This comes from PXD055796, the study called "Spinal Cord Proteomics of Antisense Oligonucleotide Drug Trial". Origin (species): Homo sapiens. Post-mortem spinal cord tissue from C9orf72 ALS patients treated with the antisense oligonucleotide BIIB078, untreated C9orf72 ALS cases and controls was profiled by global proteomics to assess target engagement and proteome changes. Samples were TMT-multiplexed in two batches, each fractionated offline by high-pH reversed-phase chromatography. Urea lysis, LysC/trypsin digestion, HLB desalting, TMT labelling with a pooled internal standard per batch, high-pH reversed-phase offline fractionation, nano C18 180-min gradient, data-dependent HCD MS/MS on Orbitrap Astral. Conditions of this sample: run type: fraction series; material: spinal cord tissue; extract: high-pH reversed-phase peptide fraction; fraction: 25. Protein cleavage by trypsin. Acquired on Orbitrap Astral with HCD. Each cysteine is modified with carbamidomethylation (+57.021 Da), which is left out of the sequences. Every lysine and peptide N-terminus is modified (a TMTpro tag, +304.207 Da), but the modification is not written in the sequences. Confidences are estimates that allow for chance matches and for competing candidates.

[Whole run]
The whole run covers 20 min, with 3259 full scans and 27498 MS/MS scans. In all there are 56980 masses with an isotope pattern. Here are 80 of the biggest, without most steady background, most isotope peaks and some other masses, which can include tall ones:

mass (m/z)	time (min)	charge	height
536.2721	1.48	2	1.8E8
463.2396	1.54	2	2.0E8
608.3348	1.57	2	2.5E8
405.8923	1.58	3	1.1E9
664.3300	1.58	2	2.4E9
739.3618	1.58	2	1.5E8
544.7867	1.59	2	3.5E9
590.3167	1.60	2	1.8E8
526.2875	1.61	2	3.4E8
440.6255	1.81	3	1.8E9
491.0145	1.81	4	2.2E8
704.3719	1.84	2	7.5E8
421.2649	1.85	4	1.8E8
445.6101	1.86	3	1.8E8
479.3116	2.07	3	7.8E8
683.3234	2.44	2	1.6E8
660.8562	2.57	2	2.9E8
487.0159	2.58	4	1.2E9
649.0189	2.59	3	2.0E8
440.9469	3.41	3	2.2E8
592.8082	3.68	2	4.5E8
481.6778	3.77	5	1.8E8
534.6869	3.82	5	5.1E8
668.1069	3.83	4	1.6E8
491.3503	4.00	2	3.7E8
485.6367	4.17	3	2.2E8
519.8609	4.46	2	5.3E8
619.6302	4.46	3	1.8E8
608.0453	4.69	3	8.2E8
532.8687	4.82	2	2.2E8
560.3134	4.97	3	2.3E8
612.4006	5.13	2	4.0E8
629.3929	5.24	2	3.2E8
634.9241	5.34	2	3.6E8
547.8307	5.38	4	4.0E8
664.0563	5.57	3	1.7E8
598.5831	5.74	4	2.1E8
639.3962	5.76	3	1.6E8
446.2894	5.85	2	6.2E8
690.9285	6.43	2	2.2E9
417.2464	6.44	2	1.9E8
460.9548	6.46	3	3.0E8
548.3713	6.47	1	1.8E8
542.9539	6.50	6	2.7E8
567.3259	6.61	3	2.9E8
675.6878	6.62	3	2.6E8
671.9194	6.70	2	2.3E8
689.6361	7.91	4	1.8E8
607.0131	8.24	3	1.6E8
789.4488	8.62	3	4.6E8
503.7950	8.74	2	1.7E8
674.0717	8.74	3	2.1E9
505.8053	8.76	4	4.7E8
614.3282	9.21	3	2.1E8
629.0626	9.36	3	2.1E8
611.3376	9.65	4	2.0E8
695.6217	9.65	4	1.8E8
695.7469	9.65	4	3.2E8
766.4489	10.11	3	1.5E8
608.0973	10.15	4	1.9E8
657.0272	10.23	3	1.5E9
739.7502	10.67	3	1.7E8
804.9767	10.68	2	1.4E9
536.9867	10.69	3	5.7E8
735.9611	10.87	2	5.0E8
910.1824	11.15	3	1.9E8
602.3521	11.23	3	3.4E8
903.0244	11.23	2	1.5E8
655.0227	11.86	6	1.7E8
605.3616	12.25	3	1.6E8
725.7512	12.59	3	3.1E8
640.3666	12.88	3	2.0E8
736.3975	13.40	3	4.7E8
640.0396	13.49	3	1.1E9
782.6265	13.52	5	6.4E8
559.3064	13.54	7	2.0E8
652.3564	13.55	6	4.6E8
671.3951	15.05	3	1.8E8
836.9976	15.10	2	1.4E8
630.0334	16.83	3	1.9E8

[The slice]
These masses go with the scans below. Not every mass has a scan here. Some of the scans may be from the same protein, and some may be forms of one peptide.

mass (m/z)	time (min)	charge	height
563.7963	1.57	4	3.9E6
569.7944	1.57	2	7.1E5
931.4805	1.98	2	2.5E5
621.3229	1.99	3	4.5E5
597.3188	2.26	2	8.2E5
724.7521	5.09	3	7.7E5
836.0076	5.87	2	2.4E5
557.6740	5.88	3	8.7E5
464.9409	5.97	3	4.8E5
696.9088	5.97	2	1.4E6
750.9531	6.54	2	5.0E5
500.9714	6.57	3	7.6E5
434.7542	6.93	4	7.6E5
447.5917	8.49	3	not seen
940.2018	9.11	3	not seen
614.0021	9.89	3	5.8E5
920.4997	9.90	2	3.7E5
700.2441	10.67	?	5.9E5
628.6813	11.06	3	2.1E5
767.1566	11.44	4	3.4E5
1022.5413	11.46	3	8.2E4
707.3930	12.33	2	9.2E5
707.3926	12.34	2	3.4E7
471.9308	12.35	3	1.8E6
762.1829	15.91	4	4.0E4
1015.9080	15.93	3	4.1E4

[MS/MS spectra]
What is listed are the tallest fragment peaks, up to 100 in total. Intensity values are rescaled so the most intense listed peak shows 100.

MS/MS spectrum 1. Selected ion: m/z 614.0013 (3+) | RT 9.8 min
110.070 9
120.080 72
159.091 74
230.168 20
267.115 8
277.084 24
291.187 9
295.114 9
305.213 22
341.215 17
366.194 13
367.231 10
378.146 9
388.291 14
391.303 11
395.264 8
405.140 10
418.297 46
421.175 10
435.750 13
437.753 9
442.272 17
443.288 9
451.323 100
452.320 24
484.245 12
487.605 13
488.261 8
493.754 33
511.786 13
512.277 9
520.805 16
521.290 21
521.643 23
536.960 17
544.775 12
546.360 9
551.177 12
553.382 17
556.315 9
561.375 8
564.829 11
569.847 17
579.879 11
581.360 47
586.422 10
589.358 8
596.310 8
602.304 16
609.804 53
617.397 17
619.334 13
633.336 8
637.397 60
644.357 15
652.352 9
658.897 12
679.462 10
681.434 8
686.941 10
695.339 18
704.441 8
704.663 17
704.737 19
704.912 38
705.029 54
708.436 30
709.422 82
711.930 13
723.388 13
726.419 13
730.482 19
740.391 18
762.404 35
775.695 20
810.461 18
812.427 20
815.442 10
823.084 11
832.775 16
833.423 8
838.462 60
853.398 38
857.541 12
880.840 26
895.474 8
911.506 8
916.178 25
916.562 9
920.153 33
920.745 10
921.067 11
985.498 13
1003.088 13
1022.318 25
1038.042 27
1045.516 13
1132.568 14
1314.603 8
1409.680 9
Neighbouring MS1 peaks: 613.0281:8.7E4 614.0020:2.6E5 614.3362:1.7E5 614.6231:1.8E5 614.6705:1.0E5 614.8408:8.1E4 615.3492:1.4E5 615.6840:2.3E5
Plausible peptides:
- LYQEM[+15.9949]FAWK | 0.99
Source protein: Cytoplasmic dynein 1 heavy chain 1 (DYNC1H1, Q14204)
Ions assigned: 451.323 y1, 709.422 b3, 159.091 immonium W, 120.080 immonium F, 637.397 y2, 838.462 b4, 581.360 b2, 418.297 b1, 708.436 y3, 305.213 whole tag, 1132.568 b6, 985.498 b5, 405.140 int. QEM[+15.9949], 681.434 a3

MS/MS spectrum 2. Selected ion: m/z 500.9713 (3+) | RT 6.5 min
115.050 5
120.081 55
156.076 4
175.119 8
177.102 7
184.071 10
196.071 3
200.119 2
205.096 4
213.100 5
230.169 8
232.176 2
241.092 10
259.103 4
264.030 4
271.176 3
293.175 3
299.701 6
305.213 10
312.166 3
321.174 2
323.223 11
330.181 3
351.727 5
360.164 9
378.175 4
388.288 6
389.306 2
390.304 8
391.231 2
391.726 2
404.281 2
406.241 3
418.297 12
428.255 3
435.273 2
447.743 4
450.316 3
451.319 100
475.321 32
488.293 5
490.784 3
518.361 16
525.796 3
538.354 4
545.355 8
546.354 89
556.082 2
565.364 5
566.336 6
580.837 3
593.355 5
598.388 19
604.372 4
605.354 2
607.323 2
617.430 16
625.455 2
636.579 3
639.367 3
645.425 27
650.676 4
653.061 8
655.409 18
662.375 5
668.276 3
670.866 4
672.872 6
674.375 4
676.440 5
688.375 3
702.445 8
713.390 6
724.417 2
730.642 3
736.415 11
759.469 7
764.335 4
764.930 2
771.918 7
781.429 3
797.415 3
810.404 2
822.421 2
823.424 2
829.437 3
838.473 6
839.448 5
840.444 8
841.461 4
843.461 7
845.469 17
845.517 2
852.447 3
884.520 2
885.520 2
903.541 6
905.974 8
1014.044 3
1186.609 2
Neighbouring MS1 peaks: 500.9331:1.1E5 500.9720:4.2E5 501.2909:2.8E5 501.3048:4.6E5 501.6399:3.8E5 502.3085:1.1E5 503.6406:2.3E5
Plausible peptides:
- LGAVGGSGFK | 0.99
Source protein: Elongator complex protein 1 (ELP1, O95163)
Ions assigned: 451.319 y1, 546.354 b3, 120.081 immonium F, 475.321 b2, 645.425 b4, 598.388 y2, 655.409 y3, 617.430 a4, 518.361 a3, 418.297 b1, 305.213 whole tag, 390.304 a1, 702.445 b5, 759.469 b6, 177.102 int. GF-CO, 838.473 y6-H2O, 299.701 y2^2, 839.448 y6-NH3, 115.050 int. GG, 259.103 int. GGSG, 205.096 int. GF, 391.726 y5-NH3^2, 391.231 y5-H2O^2, 885.520 b8-H2O

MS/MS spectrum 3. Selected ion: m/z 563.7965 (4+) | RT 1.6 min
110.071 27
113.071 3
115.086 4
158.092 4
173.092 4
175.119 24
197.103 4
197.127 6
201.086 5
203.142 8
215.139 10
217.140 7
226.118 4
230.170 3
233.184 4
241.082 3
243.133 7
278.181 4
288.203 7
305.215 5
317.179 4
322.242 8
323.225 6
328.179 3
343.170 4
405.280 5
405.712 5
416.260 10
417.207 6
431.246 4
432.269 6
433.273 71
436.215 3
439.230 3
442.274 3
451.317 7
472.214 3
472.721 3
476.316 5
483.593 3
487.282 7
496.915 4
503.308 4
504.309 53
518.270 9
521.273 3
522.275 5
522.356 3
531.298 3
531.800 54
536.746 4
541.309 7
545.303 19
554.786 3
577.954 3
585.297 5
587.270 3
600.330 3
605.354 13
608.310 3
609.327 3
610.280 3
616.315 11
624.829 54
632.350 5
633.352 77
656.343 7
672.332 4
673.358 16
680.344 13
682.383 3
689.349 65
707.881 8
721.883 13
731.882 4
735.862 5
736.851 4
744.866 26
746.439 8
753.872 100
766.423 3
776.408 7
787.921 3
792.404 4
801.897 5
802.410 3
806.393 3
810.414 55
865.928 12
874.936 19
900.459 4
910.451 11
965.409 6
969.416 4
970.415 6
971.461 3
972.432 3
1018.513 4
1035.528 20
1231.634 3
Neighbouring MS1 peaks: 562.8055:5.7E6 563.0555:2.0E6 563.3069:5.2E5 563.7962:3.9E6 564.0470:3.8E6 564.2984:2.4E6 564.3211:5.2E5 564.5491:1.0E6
Plausible peptides:
- QAELEEGRPQHQEQLR | 0.99
Source protein: Golgi integral membrane protein 4 (GOLIM4, O00461)
Ions assigned: 753.872 y12^2, 633.352 b3, 433.273 b1, 689.349 y11^2, 810.414 y6, 624.829 y10^2, 504.309 b2, 110.071 immonium H, 744.866 y12-H2O^2, 175.119 y1, 1035.528 y8, 545.303 y4, 874.936 y14^2, 673.358 y5, 721.883 b10^2, 605.354 a3, 680.344 y11-H2O^2, 865.928 y14-H2O^2, 616.315 b3-NH3, 910.451 y15^2, 416.260 y3, 215.139 int. EL-CO, 518.270 y8^2, 746.439 b4, 656.343 y5-NH3, 487.282 b2-NH3, 288.203 y2, 243.133 int. EL, 476.316 a2, 801.897 y13-NH3^2, 201.086 int. AE, 305.215 whole tag, 405.712 y6^2, 405.280 a1, 158.092 y1-NH3, 343.170 int. EGR, 1018.513 y8-NH3, 173.092 int. AE-CO, 226.118 int. PQ, 792.404 y6-H2O, 328.179 y5-H2O^2, 609.327 b8^2, 1231.634 y10-NH3, 472.214 int. EEGR

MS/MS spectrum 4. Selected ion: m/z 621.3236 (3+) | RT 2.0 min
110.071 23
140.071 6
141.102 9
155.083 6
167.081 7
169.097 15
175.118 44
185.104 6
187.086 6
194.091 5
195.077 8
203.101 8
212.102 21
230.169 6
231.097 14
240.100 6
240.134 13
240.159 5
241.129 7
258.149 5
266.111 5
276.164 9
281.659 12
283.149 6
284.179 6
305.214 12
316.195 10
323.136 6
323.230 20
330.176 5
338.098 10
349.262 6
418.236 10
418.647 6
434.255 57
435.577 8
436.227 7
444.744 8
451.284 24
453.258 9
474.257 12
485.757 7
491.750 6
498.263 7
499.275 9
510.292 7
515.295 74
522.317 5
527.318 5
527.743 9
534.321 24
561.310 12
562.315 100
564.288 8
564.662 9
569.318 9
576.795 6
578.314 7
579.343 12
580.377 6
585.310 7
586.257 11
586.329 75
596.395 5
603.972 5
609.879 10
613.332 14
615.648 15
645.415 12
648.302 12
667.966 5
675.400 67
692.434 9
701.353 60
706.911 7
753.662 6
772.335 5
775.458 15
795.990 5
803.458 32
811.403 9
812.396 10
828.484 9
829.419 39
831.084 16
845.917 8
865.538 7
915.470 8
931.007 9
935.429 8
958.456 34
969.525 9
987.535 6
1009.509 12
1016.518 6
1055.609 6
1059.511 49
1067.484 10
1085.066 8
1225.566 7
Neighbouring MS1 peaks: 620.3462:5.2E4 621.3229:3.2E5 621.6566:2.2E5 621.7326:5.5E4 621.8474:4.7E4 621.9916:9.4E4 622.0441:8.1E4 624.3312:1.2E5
Plausible peptides:
- EQLQTEQDAPAATR | 0.99
Source protein: E3 ubiquitin-protein ligase RNF170 (RNF170, Q96K19)
Ions assigned: 562.315 b2, 586.329 y6, 515.295 y5, 675.400 b3, 701.353 y7, 434.255 b1, 1059.511 y10, 175.118 y1, 829.419 y8, 958.456 y9, 803.458 b4, 534.321 a2, 775.458 a4, 615.648 p-NH3^3, 169.097 int. AP, 231.097 int. TE, 240.134 int. APA, 305.214 whole tag, 418.236 y4, 812.396 y8-NH3, 141.102 int. AP-CO, 276.164 y2, 811.403 y8-H2O, 203.101 int. TE-CO, 498.263 y5-NH3, 1016.518 b6-NH3, 258.149 y5^2, 330.176 y3-NH3

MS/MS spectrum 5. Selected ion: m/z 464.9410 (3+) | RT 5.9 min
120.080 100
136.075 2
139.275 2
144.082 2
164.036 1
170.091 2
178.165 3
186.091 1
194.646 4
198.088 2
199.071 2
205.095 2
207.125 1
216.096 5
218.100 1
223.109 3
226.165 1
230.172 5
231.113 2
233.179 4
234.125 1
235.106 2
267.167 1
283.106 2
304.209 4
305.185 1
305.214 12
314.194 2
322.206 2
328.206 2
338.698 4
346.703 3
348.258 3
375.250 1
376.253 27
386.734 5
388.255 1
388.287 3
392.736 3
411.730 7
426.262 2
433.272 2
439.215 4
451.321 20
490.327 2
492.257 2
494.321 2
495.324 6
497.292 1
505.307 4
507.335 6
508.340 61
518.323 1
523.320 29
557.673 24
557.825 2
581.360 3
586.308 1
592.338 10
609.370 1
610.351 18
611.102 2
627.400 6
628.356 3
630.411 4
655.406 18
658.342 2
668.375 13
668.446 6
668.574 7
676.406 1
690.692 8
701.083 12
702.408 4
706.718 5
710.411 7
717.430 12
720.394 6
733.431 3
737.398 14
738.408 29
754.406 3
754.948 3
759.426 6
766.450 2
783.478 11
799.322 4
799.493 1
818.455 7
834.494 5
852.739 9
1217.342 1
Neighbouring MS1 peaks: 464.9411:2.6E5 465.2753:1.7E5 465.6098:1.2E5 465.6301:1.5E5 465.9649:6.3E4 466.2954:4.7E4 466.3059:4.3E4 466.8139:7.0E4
Plausible peptides:
- AFSQFGK | 0.95
Source protein: Heterogeneous nuclear ribonucleoprotein Q (SYNCRIP, O60506)
Ions assigned: 120.080 immonium F, 508.340 y2, 523.320 b2, 738.408 b4, 376.253 b1, 451.321 y1, 655.406 y3, 610.351 b3, 305.214 whole tag, 783.478 y4, 592.338 b3-H2O, 710.411 a4, 720.394 b4-H2O, 495.324 a2, 216.096 int. SQ, 505.307 b2-H2O, 348.258 a1, 490.327 y2-H2O, 328.206 y3^2, 766.450 y4-NH3, 198.088 int. SQ-H2O, 205.095 int. FG, 235.106 int. FS, 226.165 y1^2

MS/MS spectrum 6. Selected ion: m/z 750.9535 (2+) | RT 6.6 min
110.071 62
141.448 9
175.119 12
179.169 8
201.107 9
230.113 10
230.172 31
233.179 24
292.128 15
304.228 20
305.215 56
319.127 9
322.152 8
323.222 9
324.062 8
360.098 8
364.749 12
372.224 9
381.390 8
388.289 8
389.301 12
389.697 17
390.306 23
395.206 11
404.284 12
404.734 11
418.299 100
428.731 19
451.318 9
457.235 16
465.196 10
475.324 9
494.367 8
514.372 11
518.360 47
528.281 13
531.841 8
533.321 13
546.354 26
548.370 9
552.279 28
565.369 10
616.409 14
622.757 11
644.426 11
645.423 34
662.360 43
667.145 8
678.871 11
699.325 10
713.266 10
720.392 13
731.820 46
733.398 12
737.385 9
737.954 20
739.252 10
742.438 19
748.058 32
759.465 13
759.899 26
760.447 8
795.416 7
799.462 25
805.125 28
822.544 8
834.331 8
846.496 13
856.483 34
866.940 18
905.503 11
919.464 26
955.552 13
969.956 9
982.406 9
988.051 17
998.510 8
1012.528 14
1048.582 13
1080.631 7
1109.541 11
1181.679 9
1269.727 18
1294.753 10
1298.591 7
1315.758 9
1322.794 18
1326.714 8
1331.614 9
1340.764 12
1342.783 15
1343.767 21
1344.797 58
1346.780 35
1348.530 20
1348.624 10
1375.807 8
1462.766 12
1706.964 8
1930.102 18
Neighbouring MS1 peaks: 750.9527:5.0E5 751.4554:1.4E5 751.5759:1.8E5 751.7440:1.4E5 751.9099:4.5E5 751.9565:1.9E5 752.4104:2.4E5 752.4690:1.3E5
Same neutral mass as scan 2, in a different charge state and at about the same time. The peaks in common include that scan's b1, b2, b3, b4, b6 and y1.
Plausible peptides:
- LGAVGGSGFK | 0.99
Source protein: Elongator complex protein 1 (ELP1, O95163)
Ions assigned: 418.299 b1, 305.215 whole tag, 518.360 a3, 856.483 y6, 645.423 b4, 546.354 b3, 799.462 y5, 390.306 a1, 742.438 y4, 292.128 int. SGF, 759.465 b6, 955.552 y7, 846.496 b7, 451.318 y1, 475.324 b2

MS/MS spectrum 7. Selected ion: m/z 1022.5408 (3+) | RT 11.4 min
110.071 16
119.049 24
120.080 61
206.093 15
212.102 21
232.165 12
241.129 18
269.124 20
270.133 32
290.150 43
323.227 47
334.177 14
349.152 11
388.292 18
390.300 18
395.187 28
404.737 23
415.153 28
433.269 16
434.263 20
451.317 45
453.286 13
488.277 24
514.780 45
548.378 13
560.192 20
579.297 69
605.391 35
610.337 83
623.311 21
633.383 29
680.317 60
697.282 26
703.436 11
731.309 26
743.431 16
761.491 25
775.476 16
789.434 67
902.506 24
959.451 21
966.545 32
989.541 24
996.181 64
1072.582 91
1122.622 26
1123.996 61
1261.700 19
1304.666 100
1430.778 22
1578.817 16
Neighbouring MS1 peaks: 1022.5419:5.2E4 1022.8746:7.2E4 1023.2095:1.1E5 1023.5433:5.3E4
Plausible peptides:
- CNPIISGLYQGAGGPGPGGFGAQGPK | 0.90
Source protein: Heat shock 70 kDa protein 1A (HSPA1A, P0DMV8)
Ions assigned: 610.337 y10^2, 579.297 b2, 789.434 b4, 120.080 immonium F, 451.317 y1, 605.391 y3, 1122.622 y9, 989.541 b6, 902.506 b5, 1430.778 y13, 212.102 int. GGP, 269.124 int. GGPG, 1578.817 b12, 334.177 int. GLY, 548.378 y2, 349.152 int. YQG

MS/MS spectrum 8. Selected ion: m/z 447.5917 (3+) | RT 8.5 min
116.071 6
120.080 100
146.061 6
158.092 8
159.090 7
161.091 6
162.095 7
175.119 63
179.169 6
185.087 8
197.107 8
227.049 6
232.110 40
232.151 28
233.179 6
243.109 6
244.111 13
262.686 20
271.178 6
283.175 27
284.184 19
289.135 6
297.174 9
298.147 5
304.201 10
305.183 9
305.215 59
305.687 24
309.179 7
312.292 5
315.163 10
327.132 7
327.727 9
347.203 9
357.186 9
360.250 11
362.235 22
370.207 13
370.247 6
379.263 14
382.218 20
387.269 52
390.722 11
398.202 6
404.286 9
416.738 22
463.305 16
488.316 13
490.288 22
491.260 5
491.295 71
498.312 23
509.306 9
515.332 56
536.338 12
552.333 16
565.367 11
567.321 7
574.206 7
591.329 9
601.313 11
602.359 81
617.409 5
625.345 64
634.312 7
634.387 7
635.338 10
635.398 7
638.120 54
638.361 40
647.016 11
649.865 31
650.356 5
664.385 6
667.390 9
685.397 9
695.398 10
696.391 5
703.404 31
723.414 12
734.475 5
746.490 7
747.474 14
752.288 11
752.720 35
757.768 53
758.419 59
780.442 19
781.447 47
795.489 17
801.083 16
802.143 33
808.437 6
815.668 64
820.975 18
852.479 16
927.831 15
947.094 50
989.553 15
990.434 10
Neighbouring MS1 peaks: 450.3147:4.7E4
Plausible peptides:
- WFTSQVIR | 0.99
Source protein: Cytoplasmic dynein 1 heavy chain 1 (DYNC1H1, Q14204)
Ions assigned: 120.080 immonium F, 602.359 y5, 491.295 b1, 175.119 y1, 305.215 whole tag, 515.332 y4, 387.269 y3, 638.361 b2, 703.404 y6, 498.312 y4-NH3, 416.738 y7-H2O^2, 463.305 a1, 315.163 int. SQV, 685.397 y6-H2O, 158.092 y1-NH3, 159.090 immonium W, 808.437 b4-H2O, 370.247 y3-NH3, 271.178 y2-NH3

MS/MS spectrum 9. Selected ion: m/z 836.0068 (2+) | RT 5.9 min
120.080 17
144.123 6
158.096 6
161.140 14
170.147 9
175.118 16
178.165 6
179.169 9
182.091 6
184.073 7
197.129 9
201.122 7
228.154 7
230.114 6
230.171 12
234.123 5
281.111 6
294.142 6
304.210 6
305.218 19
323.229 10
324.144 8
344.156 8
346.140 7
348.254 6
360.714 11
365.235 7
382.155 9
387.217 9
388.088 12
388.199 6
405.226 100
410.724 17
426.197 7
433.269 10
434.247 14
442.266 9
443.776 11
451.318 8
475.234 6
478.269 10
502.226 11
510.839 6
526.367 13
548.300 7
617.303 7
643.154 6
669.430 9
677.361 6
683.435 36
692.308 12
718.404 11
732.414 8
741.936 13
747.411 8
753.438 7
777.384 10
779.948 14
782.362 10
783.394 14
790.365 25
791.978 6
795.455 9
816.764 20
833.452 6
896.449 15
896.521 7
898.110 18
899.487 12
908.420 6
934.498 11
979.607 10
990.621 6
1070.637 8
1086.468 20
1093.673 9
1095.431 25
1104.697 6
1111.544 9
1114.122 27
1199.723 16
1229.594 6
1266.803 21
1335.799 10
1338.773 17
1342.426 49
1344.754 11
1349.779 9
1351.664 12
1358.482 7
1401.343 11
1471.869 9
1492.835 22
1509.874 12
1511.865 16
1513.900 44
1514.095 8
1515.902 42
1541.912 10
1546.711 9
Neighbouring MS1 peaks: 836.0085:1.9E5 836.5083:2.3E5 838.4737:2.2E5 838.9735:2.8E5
Plausible peptides:
- KTTVLDVMR | 0.99
Source protein: Tubulin gamma-2 chain (TUBG2, Q9NRH3) (or a close relative)
Ions assigned: 405.226 y3, 683.435 b7^2, 175.118 y1, 934.498 y8, 387.217 y3-H2O, 388.199 y3-NH3, 833.452 y7, 510.839 b4-H2O^2

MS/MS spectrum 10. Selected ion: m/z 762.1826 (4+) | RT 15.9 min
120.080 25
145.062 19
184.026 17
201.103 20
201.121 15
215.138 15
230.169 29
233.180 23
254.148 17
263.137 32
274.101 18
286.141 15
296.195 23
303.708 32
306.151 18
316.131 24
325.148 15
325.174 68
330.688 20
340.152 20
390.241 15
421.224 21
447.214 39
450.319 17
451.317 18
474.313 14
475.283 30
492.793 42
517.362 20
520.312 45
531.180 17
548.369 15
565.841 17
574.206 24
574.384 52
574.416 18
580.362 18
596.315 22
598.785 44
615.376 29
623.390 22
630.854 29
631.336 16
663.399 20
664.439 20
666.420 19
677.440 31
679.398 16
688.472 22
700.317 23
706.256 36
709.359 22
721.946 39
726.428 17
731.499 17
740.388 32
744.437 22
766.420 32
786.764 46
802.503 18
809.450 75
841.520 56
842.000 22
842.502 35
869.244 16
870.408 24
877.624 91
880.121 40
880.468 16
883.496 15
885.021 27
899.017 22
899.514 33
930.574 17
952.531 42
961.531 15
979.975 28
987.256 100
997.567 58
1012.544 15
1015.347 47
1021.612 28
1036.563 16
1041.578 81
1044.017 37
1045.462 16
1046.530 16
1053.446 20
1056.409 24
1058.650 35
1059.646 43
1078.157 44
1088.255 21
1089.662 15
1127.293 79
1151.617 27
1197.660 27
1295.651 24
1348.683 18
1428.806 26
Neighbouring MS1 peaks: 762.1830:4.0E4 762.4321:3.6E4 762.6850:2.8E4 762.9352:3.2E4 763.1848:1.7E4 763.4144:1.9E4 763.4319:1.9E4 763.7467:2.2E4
Plausible peptides:
- LVFDIPVFHPLVDPTSGELDVK | 0.90
Source protein: AKT-interacting protein (AKTIP, Q9H8T0)
Ions assigned: 1041.578 b16^2, 841.520 b12^2, 899.514 b13^2 iso1, 120.080 immonium F, 899.017 b13^2, 664.439 b3, 517.362 b2, 451.317 y1, 726.428 b10-H2O^2

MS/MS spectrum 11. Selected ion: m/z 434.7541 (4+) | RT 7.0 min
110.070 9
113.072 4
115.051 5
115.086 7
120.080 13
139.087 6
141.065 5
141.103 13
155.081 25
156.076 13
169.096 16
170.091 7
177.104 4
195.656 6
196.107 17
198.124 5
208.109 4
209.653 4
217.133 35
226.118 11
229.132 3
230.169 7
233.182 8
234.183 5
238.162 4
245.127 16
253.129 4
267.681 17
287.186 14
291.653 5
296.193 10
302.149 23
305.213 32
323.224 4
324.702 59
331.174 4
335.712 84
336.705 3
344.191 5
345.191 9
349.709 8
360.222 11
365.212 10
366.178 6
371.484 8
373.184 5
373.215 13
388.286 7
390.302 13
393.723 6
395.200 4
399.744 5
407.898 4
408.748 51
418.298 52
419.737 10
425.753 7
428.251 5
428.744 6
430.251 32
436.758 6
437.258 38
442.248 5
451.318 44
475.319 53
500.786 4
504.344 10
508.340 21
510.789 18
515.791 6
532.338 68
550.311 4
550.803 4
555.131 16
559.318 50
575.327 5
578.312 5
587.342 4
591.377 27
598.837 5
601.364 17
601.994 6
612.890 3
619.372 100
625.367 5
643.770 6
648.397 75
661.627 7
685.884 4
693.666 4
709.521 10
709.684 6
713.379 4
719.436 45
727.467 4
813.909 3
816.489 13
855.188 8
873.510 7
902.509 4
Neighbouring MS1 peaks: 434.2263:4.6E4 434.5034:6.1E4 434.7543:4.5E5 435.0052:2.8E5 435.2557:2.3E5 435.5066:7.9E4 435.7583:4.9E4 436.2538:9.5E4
Plausible peptides:
- LGGSPFGPAGT[-18.0106]GK | 0.90
Source protein: Cytoplasmic dynein 1 heavy chain 1 (DYNC1H1, Q14204)
Ions assigned: 619.372 b4, 648.397 y4, 532.338 b3, 324.702 y4^2, 475.319 b2, 418.298 b1, 408.748 y6^2, 559.318 y9^2, 719.436 y5, 451.318 y1, 437.258 y7^2, 217.133 int. PF-CO, 305.213 whole tag, 430.251 p-H2O^4, 591.377 y3, 155.081 int. GP, 302.149 int. PFG, 508.340 y2, 510.789 y8^2, 601.364 b4-H2O, 169.096 int. PA, 245.127 int. PF, 287.186 y3-H2O^2, 390.302 a1, 816.489 y6, 141.103 int. PA-CO, 120.080 immonium F, 360.222 y5^2, 226.118 int. GPA, 504.344 a3, 296.193 y3^2, 873.510 y7, 428.744 y7-NH3^2, 366.178 int. PAGT[-18.0106]G, 141.065 int. GT[-18.0106], 399.744 y6-H2O^2, 428.251 y7-H2O^2, 373.184 int. FGPA, 115.051 int. GG, 550.311 y9-H2O^2, 550.803 y9-NH3^2, 902.509 b7-H2O, 113.072 int. GT[-18.0106]-CO

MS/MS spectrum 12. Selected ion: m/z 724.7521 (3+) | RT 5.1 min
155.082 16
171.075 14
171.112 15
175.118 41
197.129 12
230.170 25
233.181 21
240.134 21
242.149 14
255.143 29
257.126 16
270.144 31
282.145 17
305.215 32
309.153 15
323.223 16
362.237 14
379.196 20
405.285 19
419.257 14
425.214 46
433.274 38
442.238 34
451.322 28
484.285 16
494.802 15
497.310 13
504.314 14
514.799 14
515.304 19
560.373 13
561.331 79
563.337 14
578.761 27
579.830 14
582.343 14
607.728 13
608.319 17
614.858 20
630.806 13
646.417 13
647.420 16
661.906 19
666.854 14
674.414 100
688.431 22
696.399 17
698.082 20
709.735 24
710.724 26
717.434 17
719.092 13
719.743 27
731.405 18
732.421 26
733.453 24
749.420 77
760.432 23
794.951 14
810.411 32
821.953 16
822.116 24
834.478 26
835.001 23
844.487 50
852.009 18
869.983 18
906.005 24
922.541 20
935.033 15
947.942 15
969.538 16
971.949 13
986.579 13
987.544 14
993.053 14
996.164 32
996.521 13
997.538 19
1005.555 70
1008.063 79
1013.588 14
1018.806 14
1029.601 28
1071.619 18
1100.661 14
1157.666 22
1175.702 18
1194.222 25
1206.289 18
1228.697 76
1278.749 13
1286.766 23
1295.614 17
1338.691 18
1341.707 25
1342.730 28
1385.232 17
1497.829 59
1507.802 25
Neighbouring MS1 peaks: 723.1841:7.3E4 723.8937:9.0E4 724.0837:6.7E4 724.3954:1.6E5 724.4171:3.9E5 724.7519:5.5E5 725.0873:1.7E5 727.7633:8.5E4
Plausible peptides: not identified

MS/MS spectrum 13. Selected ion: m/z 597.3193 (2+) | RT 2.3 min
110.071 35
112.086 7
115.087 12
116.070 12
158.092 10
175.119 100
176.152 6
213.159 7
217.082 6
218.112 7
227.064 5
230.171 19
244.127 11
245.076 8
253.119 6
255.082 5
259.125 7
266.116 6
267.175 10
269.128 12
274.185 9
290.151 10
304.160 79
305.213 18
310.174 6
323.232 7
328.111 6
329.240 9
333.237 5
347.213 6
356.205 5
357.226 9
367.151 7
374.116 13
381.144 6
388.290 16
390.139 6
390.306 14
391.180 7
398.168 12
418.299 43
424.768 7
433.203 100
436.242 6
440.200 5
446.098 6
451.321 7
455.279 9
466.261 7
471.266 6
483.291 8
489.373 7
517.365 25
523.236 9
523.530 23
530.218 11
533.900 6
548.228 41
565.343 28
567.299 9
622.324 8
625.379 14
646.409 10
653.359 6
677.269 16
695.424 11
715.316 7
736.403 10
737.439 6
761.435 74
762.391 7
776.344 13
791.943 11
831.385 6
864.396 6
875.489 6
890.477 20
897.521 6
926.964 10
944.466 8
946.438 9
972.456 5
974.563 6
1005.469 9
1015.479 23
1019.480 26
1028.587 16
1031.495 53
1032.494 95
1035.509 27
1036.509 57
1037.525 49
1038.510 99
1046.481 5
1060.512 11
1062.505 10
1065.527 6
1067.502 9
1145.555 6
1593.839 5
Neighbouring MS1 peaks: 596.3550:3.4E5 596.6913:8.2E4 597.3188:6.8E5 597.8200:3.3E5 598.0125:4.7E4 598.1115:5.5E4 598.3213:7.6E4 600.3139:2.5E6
Plausible peptides:
- LVEDEER | 0.99
Source protein: Cytoplasmic dynein 1 heavy chain 1 (DYNC1H1, Q14204)
Ions assigned: 433.203 y3, 175.119 y1, 304.160 y2, 761.435 b4, 418.299 b1, 548.228 y4, 517.365 b2, 890.477 b5, 305.213 whole tag, 677.269 y5, 390.306 a1, 776.344 y6, 374.116 int. EDE, 530.218 y4-H2O, 158.092 y1-NH3, 646.409 b3, 112.086 immonium R-NH3, 489.373 a2

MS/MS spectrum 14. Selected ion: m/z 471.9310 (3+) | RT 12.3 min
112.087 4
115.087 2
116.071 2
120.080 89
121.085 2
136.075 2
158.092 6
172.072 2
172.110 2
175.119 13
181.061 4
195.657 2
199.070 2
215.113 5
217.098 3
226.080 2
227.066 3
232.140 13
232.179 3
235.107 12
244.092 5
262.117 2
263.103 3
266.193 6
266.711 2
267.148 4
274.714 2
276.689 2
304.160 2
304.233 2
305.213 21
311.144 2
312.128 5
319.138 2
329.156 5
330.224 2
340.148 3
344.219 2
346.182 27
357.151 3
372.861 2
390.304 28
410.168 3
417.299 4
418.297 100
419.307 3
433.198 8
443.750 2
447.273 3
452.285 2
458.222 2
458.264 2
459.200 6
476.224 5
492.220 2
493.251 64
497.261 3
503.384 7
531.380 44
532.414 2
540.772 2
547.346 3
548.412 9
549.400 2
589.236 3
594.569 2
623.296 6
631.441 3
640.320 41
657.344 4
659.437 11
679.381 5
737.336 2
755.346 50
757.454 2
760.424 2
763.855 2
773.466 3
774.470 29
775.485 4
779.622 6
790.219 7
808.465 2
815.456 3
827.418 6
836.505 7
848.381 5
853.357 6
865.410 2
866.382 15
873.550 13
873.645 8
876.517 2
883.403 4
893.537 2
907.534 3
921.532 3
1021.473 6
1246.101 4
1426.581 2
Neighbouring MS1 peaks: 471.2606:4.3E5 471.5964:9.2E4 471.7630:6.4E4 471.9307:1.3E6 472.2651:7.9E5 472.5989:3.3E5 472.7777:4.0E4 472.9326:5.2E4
Plausible peptides:
- LLQDFFNGR | 0.99
Source protein: Heat shock 70 kDa protein 1A (HSPA1A, P0DMV8)
Ions assigned: 418.297 b1, 120.080 immonium F, 493.251 y4, 755.346 y6, 531.380 b2, 640.320 y5, 774.470 b4, 390.304 a1, 346.182 y3, 305.213 whole tag, 866.382 y7-NH3, 232.140 y2, 175.119 y1, 235.107 int. DF-CO, 659.437 b3, 433.198 y7-H2O^2, 503.384 a2, 158.092 y1-NH3, 623.296 y5-NH3, 215.113 y2-NH3, 244.092 int. QD, 329.156 y3-NH3, 476.224 y4-NH3, 883.403 y7, 112.087 immonium R-NH3, 263.103 int. DF, 921.532 b5, 631.441 a3, 410.168 int. DFF, 737.336 y6-H2O, 172.072 int. NG, 121.085 immonium F iso1, 893.537 a5, 262.117 int. FN, 319.138 int. FNG

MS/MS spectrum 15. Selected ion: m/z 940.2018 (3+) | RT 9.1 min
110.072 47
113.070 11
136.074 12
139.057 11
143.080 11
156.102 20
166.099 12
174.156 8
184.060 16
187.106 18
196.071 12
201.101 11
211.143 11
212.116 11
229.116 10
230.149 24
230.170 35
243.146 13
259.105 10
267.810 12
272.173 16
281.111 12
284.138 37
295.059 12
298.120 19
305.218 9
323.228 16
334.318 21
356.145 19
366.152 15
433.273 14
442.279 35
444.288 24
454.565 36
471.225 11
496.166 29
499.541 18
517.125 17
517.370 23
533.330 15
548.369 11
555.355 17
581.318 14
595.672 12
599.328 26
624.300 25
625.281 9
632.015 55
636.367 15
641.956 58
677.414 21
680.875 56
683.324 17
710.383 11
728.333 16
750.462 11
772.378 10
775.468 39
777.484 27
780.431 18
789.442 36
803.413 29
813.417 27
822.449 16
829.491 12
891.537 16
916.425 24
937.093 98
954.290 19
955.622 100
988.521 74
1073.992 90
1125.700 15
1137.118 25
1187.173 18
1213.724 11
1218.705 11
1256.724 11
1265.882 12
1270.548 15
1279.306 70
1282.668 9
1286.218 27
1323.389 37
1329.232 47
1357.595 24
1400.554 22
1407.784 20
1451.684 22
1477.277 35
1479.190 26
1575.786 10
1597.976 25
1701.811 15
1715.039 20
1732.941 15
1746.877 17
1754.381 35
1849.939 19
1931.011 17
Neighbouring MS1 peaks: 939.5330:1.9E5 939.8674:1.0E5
Plausible peptides: unidentified

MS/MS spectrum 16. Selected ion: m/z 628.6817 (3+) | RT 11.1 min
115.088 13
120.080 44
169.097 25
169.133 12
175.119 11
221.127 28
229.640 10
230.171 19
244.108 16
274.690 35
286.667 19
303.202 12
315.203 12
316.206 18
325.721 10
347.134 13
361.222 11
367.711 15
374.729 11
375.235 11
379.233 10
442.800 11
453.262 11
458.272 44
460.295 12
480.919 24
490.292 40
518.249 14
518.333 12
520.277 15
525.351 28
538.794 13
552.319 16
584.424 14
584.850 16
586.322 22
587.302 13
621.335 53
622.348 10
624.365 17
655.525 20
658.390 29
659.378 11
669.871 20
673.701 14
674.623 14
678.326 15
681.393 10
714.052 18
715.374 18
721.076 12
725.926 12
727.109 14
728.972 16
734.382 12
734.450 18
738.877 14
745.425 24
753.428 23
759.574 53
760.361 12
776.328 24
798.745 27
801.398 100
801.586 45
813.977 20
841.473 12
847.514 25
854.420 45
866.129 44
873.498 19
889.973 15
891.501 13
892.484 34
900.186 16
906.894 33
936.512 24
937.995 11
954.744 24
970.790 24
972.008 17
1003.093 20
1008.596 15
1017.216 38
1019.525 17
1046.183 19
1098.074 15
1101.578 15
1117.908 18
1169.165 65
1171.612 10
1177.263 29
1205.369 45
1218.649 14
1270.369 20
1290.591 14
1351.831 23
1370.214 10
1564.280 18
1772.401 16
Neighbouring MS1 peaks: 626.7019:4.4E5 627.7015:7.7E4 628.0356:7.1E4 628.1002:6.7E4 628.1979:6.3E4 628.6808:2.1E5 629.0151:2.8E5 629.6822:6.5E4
Plausible peptides:
- ANMLRTFSSIPVSR picked at isotope +1 | 0.90
Source protein: Cytoplasmic dynein 1 heavy chain 1 (DYNC1H1, Q14204)
Ions assigned: 621.335 b3, 458.272 y4, 120.080 immonium F, 490.292 b2, 892.484 y8, 658.390 y6, 221.127 y4-NH3^2, 745.425 y7, 873.498 b5-NH3, 361.222 y3, 175.119 y1, 229.640 y4^2, 622.348 p-H2O^3

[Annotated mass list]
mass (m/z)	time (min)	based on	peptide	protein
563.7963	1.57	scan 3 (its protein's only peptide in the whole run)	QAELEEGRPQHQEQLR	GOLIM4 (rests on one peptide)
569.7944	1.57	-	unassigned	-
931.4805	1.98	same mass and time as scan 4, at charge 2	EQLQTEQDAPAATR	RNF170
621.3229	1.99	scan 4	EQLQTEQDAPAATR	RNF170
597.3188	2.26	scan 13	LVEDEER	DYNC1H1
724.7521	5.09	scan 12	unassigned	-
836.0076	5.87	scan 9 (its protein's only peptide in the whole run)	KTTVLDVMR	TUBG2 (or a close relative) (rests on one peptide)
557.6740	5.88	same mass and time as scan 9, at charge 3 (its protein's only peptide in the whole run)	KTTVLDVMR	TUBG2 (or a close relative) (rests on one peptide)
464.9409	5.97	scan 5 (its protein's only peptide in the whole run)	AFSQFGK	SYNCRIP (rests on one peptide)
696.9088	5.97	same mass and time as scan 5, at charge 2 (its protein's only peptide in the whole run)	AFSQFGK	SYNCRIP (rests on one peptide)
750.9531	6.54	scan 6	LGAVGGSGFK	ELP1
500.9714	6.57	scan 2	LGAVGGSGFK	ELP1
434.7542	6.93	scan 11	LGGSPFGPAGT[-18.0106]GK	DYNC1H1
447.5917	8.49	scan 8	WFTSQVIR	DYNC1H1
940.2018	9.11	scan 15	unassigned	-
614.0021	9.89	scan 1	LYQEM[+15.9949]FAWK	DYNC1H1
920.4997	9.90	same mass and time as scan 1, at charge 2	LYQEM[+15.9949]FAWK	DYNC1H1
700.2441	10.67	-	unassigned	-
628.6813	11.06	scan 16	ANMLRTFSSIPVSR picked at isotope +1	DYNC1H1
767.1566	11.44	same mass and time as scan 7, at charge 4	CNPIISGLYQGAGGPGPGGFGAQGPK	HSPA1A
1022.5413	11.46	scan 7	CNPIISGLYQGAGGPGPGGFGAQGPK	HSPA1A
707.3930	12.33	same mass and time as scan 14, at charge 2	LLQDFFNGR	HSPA1A
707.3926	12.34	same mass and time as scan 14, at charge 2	LLQDFFNGR	HSPA1A
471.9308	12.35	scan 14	LLQDFFNGR	HSPA1A
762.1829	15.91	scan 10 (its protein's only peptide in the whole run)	LVFDIPVFHPLVDPTSGELDVK	AKTIP (rests on one peptide)
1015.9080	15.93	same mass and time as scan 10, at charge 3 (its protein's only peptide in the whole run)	LVFDIPVFHPLVDPTSGELDVK	AKTIP (rests on one peptide)

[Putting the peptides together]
- Scans 1, 8, 11, 13 and 16: 5 peptides of Cytoplasmic dynein 1 heavy chain 1 (DYNC1H1, Q14204). These scans cover residues 982-990, 1900-1912, 2837-2843, 3053-3060 and 4155-4168 of its 4646 residues.
- Scans 7 and 14: 2 peptides of Heat shock 70 kDa protein 1A (HSPA1A, P0DMV8). These scans cover residues 349-357 and 603-628 of its 641 residues.